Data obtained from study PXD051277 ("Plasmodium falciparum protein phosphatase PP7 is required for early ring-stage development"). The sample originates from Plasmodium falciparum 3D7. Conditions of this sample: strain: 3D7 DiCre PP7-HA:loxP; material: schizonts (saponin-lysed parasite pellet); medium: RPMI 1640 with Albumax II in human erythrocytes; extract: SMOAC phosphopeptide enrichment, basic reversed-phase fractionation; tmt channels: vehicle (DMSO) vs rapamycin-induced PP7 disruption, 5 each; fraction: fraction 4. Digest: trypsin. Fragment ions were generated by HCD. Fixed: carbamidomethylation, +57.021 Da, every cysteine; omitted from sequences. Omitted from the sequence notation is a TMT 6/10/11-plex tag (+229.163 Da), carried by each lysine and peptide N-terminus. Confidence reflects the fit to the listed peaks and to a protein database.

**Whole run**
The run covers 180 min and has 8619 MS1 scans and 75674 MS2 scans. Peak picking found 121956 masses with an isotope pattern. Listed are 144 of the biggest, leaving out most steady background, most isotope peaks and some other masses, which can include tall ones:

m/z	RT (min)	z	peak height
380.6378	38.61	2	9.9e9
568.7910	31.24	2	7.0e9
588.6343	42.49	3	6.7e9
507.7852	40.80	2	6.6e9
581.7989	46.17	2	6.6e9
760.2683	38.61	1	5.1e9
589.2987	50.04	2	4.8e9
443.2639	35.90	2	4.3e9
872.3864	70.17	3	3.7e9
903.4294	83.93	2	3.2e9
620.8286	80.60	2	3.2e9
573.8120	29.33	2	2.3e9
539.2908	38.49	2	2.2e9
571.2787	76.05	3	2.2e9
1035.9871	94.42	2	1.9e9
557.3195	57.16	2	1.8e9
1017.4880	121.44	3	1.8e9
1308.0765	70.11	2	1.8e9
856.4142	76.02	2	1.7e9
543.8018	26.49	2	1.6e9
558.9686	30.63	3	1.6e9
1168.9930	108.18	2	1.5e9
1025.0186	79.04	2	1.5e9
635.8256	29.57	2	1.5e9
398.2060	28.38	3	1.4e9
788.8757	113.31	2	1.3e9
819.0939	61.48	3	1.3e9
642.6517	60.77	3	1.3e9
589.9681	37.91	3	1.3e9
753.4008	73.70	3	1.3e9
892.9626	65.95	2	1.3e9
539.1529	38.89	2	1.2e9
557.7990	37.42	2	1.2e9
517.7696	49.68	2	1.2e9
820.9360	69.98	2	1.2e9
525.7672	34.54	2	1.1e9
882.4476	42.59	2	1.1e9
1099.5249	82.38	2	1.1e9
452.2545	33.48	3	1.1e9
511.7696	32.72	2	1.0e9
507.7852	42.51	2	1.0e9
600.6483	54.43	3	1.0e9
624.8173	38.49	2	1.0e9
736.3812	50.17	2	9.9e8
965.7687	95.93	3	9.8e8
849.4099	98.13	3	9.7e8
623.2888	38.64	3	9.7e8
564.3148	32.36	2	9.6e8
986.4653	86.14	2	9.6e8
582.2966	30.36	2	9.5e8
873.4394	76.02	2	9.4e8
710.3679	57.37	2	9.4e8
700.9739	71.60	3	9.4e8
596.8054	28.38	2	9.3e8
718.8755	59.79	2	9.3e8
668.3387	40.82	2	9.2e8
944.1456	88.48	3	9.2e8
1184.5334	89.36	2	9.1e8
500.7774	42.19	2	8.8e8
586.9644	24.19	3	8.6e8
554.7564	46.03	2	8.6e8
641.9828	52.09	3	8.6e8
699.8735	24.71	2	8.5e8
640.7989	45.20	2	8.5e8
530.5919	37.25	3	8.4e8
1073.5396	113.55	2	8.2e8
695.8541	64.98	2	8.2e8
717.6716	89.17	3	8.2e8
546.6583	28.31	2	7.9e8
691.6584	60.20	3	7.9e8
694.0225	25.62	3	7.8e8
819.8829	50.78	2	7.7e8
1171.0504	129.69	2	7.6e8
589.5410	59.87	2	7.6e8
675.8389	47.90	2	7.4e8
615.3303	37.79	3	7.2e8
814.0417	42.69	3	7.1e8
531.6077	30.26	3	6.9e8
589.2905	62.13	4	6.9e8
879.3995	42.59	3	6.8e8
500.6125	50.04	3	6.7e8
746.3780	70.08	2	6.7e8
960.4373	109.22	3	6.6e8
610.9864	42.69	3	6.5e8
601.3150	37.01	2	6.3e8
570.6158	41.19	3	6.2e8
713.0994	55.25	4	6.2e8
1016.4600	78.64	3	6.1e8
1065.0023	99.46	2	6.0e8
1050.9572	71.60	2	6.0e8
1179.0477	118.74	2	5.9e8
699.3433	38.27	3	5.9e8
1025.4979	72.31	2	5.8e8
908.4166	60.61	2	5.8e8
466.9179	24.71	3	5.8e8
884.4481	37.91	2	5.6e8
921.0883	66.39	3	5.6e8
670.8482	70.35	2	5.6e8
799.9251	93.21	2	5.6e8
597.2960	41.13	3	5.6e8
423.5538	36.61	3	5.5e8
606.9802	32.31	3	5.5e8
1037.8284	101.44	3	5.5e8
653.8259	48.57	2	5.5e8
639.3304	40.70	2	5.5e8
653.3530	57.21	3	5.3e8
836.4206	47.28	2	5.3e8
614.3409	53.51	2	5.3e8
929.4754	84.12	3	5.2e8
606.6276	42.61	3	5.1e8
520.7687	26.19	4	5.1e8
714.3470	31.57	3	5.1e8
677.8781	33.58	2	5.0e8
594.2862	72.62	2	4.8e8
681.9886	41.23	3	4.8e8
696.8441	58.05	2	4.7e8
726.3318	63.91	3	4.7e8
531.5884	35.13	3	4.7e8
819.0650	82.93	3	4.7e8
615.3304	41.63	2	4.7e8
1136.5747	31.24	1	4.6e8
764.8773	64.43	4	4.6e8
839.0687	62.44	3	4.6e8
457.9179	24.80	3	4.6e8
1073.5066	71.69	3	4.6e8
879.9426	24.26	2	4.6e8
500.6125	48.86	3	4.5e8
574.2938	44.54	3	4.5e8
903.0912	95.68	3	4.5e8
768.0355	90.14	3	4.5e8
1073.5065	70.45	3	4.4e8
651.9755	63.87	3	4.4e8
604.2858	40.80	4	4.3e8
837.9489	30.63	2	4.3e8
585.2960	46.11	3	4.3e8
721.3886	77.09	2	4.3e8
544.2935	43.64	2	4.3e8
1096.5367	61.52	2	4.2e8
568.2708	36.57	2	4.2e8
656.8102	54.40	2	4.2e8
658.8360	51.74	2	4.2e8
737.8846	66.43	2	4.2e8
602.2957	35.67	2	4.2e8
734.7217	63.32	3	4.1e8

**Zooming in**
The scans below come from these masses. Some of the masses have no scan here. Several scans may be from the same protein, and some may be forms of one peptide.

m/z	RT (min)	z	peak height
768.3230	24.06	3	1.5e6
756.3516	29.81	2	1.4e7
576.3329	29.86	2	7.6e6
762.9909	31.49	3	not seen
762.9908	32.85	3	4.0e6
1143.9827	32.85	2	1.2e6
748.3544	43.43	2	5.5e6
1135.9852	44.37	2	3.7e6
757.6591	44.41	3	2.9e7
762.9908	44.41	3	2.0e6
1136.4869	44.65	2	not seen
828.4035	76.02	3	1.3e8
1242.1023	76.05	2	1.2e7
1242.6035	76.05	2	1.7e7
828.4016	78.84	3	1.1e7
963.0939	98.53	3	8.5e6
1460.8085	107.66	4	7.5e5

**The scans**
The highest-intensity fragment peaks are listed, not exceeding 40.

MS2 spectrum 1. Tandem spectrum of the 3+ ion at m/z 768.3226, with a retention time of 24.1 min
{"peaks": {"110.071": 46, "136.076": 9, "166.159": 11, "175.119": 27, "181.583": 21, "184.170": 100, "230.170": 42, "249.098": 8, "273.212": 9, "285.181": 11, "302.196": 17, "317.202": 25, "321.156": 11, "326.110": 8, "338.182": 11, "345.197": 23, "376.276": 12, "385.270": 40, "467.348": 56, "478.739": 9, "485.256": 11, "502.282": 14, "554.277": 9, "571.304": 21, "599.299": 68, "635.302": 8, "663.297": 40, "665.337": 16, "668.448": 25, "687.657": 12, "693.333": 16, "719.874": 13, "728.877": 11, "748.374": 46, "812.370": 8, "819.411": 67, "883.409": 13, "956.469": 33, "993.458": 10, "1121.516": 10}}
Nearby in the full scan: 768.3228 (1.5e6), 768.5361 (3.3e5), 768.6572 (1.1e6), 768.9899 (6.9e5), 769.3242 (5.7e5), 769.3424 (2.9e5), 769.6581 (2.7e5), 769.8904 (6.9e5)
Rank 1: DM[Oxidation]GNPS[Phospho]NNQHAM[Oxidation]NNVYR
How sure: 90%
Other candidates: none found
Protein: NTF2 domain-containing protein (PF3D7_1423700, Q8ILL5)
Labelled peaks:
imm H 110.07
imm Y 136.08
y1 175.12
whole tag 230.17
a1 317.20
y2-NH3 321.16
y2 338.18
b1 345.20
b3-CH4SO 485.26
b4-CH4SO 599.30
a4 635.30
b4 663.30
y5 665.34
y6-CH4SO 748.37
y6 812.37
y7-CH4SO 819.41
y7 883.41
y8-CH4SO 956.47

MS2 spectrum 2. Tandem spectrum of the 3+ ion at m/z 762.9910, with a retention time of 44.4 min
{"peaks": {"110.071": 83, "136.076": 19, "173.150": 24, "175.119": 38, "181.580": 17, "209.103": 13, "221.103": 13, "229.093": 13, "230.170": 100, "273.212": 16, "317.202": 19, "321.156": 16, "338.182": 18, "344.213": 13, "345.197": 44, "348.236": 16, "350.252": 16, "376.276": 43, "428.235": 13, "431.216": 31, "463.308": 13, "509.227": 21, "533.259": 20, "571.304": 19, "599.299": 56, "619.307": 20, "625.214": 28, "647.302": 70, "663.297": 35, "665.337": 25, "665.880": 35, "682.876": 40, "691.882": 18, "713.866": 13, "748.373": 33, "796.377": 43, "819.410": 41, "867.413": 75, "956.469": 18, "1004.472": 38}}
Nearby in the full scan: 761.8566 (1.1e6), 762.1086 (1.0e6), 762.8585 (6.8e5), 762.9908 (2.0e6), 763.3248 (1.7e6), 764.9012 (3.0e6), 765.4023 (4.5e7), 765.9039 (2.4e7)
Against scan 1, this peptide measures about 15.99 Da lighter. Recurring here: that scan's b1, b4, y1, y2 and y5. Shifted by that mass: scan 1's y6 to 796.38, y7 to 867.41.
Rank 1: DM[Oxidation]GNPS[Phospho]NNQHAMNNVYR
How sure: 98%
Other candidates: none found
Protein: NTF2 domain-containing protein (PF3D7_1423700, Q8ILL5)
Labelled peaks:
imm H 110.07
imm Y 136.08
y1 175.12
whole tag 230.17
a1 317.20
y2-NH3 321.16
y2 338.18
b1 345.20
b2-CH4SO 428.24
b4-CH4SO 599.30
b4 663.30
y5 665.34
y6 796.38
y7 867.41
y8 1004.47

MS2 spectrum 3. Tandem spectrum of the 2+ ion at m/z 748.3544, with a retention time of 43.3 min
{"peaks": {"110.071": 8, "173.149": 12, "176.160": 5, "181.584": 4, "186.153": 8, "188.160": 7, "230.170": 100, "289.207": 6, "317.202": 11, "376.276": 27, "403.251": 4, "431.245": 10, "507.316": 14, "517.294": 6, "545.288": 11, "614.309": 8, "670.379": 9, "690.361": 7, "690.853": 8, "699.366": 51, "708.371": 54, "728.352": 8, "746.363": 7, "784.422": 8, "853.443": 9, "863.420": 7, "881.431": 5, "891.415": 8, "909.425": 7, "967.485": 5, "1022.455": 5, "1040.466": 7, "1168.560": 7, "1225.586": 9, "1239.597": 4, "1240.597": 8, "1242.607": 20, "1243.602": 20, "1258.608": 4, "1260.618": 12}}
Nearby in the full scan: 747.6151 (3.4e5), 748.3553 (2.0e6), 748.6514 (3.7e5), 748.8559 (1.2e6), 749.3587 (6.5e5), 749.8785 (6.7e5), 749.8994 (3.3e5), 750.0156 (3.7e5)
Rank 1: SNNS[Phospho]NYMK
How sure: 99%
Other candidates: none found
Protein: NTF2 domain-containing protein (PF3D7_1423700, Q8ILL5)
Labelled peaks:
whole tag 230.17
a1 289.21
b1 317.20
y1 376.28
a2 403.25
b2 431.25
y2 507.32
a3 517.29
b3 545.29
b4-H3PO4 614.31
y3 670.38
p-H3PO4²⁺ 699.37
b5-H3PO4 728.35
y4 784.42
y5-H3PO4 853.44
b6-H3PO4 891.42
y6-H3PO4 967.49
b7-H3PO4 1022.46

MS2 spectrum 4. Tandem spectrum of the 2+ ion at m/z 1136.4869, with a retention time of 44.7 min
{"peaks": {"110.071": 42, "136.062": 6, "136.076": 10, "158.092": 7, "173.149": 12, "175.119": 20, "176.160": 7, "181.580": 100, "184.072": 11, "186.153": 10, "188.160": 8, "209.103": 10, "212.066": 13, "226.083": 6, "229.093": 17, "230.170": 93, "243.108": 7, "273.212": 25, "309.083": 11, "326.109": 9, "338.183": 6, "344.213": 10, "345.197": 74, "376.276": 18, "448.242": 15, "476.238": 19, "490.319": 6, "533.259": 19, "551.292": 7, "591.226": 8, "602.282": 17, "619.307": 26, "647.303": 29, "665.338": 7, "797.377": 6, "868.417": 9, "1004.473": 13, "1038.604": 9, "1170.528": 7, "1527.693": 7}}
Rank 1: DMGNPS[Phospho]NNQHAMNNVYR with an M+1 precursor
How sure: 98%
Other candidates: none found
Protein: NTF2 domain-containing protein (PF3D7_1423700, Q8ILL5)
Labelled peaks:
imm H 110.07
imm Y 136.08
y1-NH3 158.09
y1 175.12
whole tag 230.17
y2 338.18
b1 345.20
a2 448.24
b2 476.24
b3 533.26
y4 551.29
a4 619.31
b4 647.30
y5 665.34
y8 1004.47

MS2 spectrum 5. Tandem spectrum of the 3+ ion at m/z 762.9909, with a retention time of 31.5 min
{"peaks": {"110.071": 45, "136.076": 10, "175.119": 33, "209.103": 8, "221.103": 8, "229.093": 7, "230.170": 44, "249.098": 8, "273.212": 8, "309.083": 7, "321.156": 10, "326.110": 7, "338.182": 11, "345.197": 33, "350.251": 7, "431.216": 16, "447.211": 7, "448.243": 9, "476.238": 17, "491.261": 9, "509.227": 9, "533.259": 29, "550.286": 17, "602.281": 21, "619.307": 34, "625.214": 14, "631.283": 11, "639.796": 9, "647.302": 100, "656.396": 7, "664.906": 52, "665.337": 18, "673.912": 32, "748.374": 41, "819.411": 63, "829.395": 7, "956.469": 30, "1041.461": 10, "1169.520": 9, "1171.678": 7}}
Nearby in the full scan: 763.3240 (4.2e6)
The same precursor as scan 2, but 13 min earlier. A modification may sit on another residue here, which would move the fragments between the two sites. Shared peaks include scan 2's b1, y1, y2 and y5.
Rank 1: DMGNPS[Phospho]NNQHAM[Oxidation]NNVYR
How sure: 99%
Other candidates: none found
Protein: NTF2 domain-containing protein (PF3D7_1423700, Q8ILL5)
Labelled peaks:
imm H 110.07
imm Y 136.08
y1 175.12
internal-HA 209.10
internal-NN 229.09
whole tag 230.17
y2-NH3 321.16
y2 338.18
b1 345.20
a2 448.24
b2 476.24
b3 533.26
a4 619.31
b4 647.30
y5 665.34
y6-CH4SO 748.37
y7-CH4SO 819.41
y8-CH4SO 956.47
b8-H3PO4 1041.46
b9-H3PO4 1169.52

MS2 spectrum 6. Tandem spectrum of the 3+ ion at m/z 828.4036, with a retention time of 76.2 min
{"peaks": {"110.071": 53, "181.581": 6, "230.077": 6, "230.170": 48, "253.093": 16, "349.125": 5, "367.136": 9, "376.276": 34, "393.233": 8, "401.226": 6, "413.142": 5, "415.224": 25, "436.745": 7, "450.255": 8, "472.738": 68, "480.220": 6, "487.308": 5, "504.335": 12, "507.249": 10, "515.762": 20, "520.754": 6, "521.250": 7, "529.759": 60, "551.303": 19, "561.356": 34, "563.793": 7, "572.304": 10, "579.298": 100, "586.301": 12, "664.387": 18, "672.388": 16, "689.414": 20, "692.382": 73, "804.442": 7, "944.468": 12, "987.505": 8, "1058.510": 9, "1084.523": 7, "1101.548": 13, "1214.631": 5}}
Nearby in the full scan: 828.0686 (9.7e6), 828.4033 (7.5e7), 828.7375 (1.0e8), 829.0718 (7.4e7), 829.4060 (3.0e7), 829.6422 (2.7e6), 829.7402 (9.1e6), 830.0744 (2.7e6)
Rank 1: YGEIHDNLLNS[Phospho]NDQGQK
How sure: 99%
Other candidates: none found
Protein: NTF2 domain-containing protein (PF3D7_1423700, Q8ILL5)
Labelled peaks:
imm H 110.07
internal-DN 230.08
whole tag 230.17
internal-HD 253.09
internal-HDN 367.14
y1 376.28
b1 393.23
b5²⁺ 415.22
b2 450.26
b6²⁺ 472.74
internal-IHDN 480.22
y2-NH3 487.31
y2 504.34
b7-H2O²⁺ 520.75
b7-NH3²⁺ 521.25
b7²⁺ 529.76
a3 551.30
y3 561.36
b3 579.30
b8²⁺ 586.30
a4 664.39
y4-NH3 672.39
y4 689.41
b4 692.38
y5 804.44
b6 944.47
y7-H3PO4 987.51
b7 1058.51
y8-H3PO4 1101.55
y9-H3PO4 1214.63

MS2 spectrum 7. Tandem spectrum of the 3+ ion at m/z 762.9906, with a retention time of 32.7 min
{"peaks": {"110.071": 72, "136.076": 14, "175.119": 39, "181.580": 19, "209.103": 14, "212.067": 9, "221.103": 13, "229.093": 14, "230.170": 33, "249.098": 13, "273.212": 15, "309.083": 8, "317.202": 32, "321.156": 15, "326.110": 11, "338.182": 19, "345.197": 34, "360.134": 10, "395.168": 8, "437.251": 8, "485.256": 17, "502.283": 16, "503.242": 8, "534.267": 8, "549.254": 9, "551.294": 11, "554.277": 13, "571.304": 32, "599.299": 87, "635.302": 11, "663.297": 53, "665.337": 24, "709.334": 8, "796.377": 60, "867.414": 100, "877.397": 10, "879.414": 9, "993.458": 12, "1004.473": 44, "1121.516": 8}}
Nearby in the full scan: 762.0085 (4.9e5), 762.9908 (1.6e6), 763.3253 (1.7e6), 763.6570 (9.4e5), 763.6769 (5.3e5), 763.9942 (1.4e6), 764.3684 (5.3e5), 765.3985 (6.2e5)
The same precursor as scan 5. A modification may sit on another residue here, which would move the fragments between the two sites. Shared peaks include scan 5's b1, y1, y2 and y5.
Rank 1: DM[Oxidation]GNPS[Phospho]NNQHAMNNVYR
How sure: 99%
Other candidates: none found
Protein: NTF2 domain-containing protein (PF3D7_1423700, Q8ILL5)
Labelled peaks:
imm H 110.07
imm Y 136.08
y1 175.12
internal-HA 209.10
internal-NN 229.09
whole tag 230.17
a1 317.20
y2-NH3 321.16
y2 338.18
b1 345.20
internal-MNN 360.13
y3 437.25
b3-CH4SO 485.26
y4-NH3 534.27
b3 549.25
y4 551.29
b4-CH4SO 599.30
a4 635.30
b4 663.30
y5 665.34
y6 796.38
y7 867.41
y8 1004.47

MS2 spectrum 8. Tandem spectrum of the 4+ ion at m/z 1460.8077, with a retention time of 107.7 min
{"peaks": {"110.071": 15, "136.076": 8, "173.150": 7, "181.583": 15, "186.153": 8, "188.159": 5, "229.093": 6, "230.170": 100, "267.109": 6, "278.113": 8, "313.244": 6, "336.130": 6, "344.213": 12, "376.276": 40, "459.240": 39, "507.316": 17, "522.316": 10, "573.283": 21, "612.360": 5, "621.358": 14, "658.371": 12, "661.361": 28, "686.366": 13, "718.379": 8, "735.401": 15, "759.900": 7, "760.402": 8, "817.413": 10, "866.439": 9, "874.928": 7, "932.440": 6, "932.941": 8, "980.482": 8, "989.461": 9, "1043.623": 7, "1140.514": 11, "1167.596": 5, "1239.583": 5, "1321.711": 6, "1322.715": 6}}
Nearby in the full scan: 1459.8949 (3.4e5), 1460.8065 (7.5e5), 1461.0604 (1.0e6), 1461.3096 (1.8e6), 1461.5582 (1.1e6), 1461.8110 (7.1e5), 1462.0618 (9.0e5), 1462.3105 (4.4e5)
Rank 1: NDNIKYDNT[Phospho]DDDNYNYNNINNT[Phospho]S[Phospho]NDES[Phospho]EHM[Oxidation]DDVCNMNNMK
How sure: 25%
Other candidates: NDNIKYDNT[Phospho]DDDNYNY[Phospho]NNINNTS[Phospho]NDES[Phospho]EHM[Oxidation]DDVCNMNNMK (15%); NDNIKYDNT[Phospho]DDDNYNY[Phospho]NNINNT[Phospho]SNDES[Phospho]EHM[Oxidation]DDVCNMNNMK (10%); NDNIKYDNT[Phospho]DDDNY[Phospho]NYNNINNTS[Phospho]NDES[Phospho]EHM[Oxidation]DDVCNMNNMK (10%)
Protein: NTF2 domain-containing protein (PF3D7_1423700, Q8ILL5), if the peptide is right
Labelled peaks, taking the likeliest candidate:
imm H 110.07
imm Y 136.08
internal-NN 229.09
whole tag 230.17
internal-EH 267.11
internal-NY 278.11
b1 344.21
y1 376.28
b2 459.24
y2 507.32
b5²⁺ 522.32
b3 573.28
y3 621.36
a4 658.37
b7²⁺ 661.36
b4 686.37
b8²⁺ 718.38
y4 735.40
b9-H3PO4²⁺ 759.90
b9-H3PO4²⁺ M+1 760.40
b10-H3PO4²⁺ 817.41
y5 866.44
b11-H3PO4²⁺ 874.93
b12-H3PO4²⁺ 932.44
b12-H3PO4²⁺ M+1 932.94
y6 980.48
b13-H3PO4²⁺ 989.46
b5 1043.62
y7 1140.51
y8 1239.58
b7 1321.71
b7 M+1 1322.72

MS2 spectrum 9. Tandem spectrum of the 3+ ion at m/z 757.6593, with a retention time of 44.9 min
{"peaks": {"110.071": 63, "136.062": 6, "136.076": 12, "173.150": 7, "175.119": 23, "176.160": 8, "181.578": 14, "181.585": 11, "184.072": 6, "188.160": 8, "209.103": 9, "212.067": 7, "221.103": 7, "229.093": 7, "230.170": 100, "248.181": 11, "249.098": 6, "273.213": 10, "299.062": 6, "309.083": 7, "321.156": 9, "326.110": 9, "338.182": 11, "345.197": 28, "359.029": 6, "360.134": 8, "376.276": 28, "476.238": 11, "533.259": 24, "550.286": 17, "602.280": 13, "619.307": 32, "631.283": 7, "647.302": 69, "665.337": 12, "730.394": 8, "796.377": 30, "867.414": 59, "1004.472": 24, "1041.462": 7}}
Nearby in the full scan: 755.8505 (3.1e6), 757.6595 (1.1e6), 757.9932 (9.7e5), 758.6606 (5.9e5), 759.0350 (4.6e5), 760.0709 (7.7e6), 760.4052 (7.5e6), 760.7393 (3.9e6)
Compared with scan 7, the neutral mass is about 15.99 Da lighter. The peaks in common include that scan's b1, y1, y2, y5, y6, y7 and y8. Moved by the same mass: scan 7's b3 to 533.26, b4 to 647.30.
Rank 1: DMGNPS[Phospho]NNQHAMNNVYR
How sure: 99%
Other candidates: none found
Protein: NTF2 domain-containing protein (PF3D7_1423700, Q8ILL5)
Labelled peaks:
imm H 110.07
imm Y 136.08
y1 175.12
internal-HA 209.10
internal-NN 229.09
whole tag 230.17
y2-NH3 321.16
y2 338.18
b1 345.20
internal-MNN 360.13
b2 476.24
b3 533.26
a4 619.31
b4 647.30
y5 665.34
y6 796.38
y7 867.41
y8 1004.47
b8-H3PO4 1041.46

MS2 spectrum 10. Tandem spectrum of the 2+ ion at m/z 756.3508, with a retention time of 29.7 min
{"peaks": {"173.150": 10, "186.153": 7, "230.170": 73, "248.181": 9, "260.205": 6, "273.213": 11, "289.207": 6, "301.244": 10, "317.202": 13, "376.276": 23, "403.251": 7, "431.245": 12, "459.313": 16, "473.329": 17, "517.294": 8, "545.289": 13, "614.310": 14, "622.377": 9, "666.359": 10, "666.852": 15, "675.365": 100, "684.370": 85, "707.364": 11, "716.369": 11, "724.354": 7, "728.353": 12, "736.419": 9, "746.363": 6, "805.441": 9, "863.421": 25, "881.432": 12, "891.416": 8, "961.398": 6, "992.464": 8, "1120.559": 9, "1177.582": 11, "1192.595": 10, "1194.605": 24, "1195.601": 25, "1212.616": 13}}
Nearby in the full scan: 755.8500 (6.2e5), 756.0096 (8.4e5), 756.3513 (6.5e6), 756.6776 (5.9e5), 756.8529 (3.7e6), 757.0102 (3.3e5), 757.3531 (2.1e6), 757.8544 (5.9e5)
Compared with scan 3, the neutral mass is about 15.99 Da heavier. The peaks in common include scan 3's b1, b2, b3 and y1.
Rank 1: SNNS[Phospho]NYM[Oxidation]K
How sure: 80%
Other candidates: SNNSNY[Phospho]M[Oxidation]K (20%)
Protein: NTF2 domain-containing protein (PF3D7_1423700, Q8ILL5)
Labelled peaks, taking the likeliest candidate:
whole tag 230.17
a1 289.21
b1 317.20
y1 376.28
a2 403.25
b2 431.25
y2-CH4SO 459.31
a3 517.29
b3 545.29
b4-H3PO4 614.31
y3-CH4SO 622.38
p-H3PO4²⁺ 707.36
p-CH4SO²⁺ 724.35
b5-H3PO4 728.35
y4-CH4SO 736.42
b6-H3PO4 891.42

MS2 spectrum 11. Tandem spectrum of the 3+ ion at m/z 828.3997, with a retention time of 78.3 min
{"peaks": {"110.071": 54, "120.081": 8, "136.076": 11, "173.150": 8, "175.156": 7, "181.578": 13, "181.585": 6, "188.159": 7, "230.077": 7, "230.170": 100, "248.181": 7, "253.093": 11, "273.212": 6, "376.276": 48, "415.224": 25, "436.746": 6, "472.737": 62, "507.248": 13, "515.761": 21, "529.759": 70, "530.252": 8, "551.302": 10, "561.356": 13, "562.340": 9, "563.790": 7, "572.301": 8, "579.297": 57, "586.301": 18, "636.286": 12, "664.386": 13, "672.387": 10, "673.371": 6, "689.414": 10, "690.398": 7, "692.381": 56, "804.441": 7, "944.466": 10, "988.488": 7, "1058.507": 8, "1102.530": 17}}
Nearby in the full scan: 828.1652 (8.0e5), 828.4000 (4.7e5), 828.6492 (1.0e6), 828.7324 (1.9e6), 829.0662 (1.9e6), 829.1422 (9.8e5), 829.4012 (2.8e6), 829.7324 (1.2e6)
Same precursor as scan 6, but 2 min later. Recurring here: that scan's b6²⁺, b7, b7²⁺, b8²⁺, y1, y3, y4 and y5.
Rank 1: YGEIHDNLLNS[Phospho]NDQGQK
How sure: 99%
Other candidates: none found
Protein: NTF2 domain-containing protein (PF3D7_1423700, Q8ILL5)
Labelled peaks:
imm H 110.07
imm Y 136.08
internal-DN 230.08
whole tag 230.17
internal-HD 253.09
y1 376.28
b5²⁺ 415.22
b6²⁺ 472.74
b7²⁺ 529.76
a3 551.30
y3 561.36
b3 579.30
b8²⁺ 586.30
a4 664.39
y4-NH3 672.39
y4 689.41
b4 692.38
y5 804.44
b6 944.47
b7 1058.51

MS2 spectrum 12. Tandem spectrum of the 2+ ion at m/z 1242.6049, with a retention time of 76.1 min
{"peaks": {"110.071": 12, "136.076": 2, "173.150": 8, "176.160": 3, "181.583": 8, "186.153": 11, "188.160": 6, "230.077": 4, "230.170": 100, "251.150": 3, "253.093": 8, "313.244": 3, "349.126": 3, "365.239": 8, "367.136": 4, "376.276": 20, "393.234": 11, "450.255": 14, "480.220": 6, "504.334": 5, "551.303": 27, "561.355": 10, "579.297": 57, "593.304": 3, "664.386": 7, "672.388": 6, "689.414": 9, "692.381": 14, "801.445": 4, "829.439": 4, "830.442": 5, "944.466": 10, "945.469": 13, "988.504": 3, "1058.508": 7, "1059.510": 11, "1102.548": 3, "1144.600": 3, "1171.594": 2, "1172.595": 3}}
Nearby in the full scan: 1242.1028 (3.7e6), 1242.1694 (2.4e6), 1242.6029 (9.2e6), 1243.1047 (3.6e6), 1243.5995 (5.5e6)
Rank 1: YGEIHDNLLNS[Phospho]NDQGQK with an M+1 precursor
How sure: 95%
Other candidates: none found
Protein: NTF2 domain-containing protein (PF3D7_1423700, Q8ILL5)
Labelled peaks:
imm H 110.07
imm Y 136.08
internal-DN 230.08
whole tag 230.17
internal-IH 251.15
internal-HD 253.09
a1 365.24
internal-HDN 367.14
y1 376.28
b1 393.23
b2 450.26
internal-IHDN 480.22
y2 504.33
a3 551.30
y3 561.36
b3 579.30
a4 664.39
y4-NH3 672.39
y4 689.41
b4 692.38
a5 801.45
b5 829.44
b5 M+1 830.44
b6 944.47
b6 M+1 945.47
b7 1058.51
b7 M+1 1059.51
b8 1171.59
b8 M+1 1172.60

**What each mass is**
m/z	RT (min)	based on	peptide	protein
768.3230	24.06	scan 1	DM[Oxidation]GNPS[Phospho]NNQHAM[Oxidation]NNVYR	NTF2 domain-containing protein (Q8ILL5)
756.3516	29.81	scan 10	SNNS[Phospho]NYM[Oxidation]K (site uncertain)	NTF2 domain-containing protein (Q8ILL5)
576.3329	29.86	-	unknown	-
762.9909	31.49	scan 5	DMGNPS[Phospho]NNQHAM[Oxidation]NNVYR	NTF2 domain-containing protein (Q8ILL5)
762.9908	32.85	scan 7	DM[Oxidation]GNPS[Phospho]NNQHAMNNVYR	NTF2 domain-containing protein (Q8ILL5)
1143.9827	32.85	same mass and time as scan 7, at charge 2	DM[Oxidation]GNPS[Phospho]NNQHAMNNVYR	NTF2 domain-containing protein (Q8ILL5)
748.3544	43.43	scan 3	SNNS[Phospho]NYMK	NTF2 domain-containing protein (Q8ILL5)
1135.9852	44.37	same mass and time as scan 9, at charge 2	DMGNPS[Phospho]NNQHAMNNVYR	NTF2 domain-containing protein (Q8ILL5)
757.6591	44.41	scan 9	DMGNPS[Phospho]NNQHAMNNVYR	NTF2 domain-containing protein (Q8ILL5)
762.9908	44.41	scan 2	DM[Oxidation]GNPS[Phospho]NNQHAMNNVYR	NTF2 domain-containing protein (Q8ILL5)
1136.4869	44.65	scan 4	DMGNPS[Phospho]NNQHAMNNVYR with an M+1 precursor	NTF2 domain-containing protein (Q8ILL5)
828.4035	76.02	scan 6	YGEIHDNLLNS[Phospho]NDQGQK	NTF2 domain-containing protein (Q8ILL5)
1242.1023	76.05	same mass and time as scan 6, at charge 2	YGEIHDNLLNS[Phospho]NDQGQK	NTF2 domain-containing protein (Q8ILL5)
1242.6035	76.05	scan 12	YGEIHDNLLNS[Phospho]NDQGQK with an M+1 precursor	NTF2 domain-containing protein (Q8ILL5)
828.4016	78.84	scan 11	YGEIHDNLLNS[Phospho]NDQGQK	NTF2 domain-containing protein (Q8ILL5)
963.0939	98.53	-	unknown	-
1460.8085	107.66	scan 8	NDNIKYDNT[Phospho]DDDNYNYNNINNT[Phospho]S[Phospho]NDES[Phospho]EHM[Oxidation]DDVCNMNNMK (only a guess)	NTF2 domain-containing protein (Q8ILL5), if the peptide is right

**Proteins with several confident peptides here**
- Scans 1, 2, 3, 4, 5, 6, 7, 9, 10, 11 and 12: 3 peptides of NTF2 domain-containing protein (PF3D7_1423700, Q8ILL5). These scans cover residues 294-310, 351-367 and 560-567 of its 1558 residues. Scan 8 may belong here too.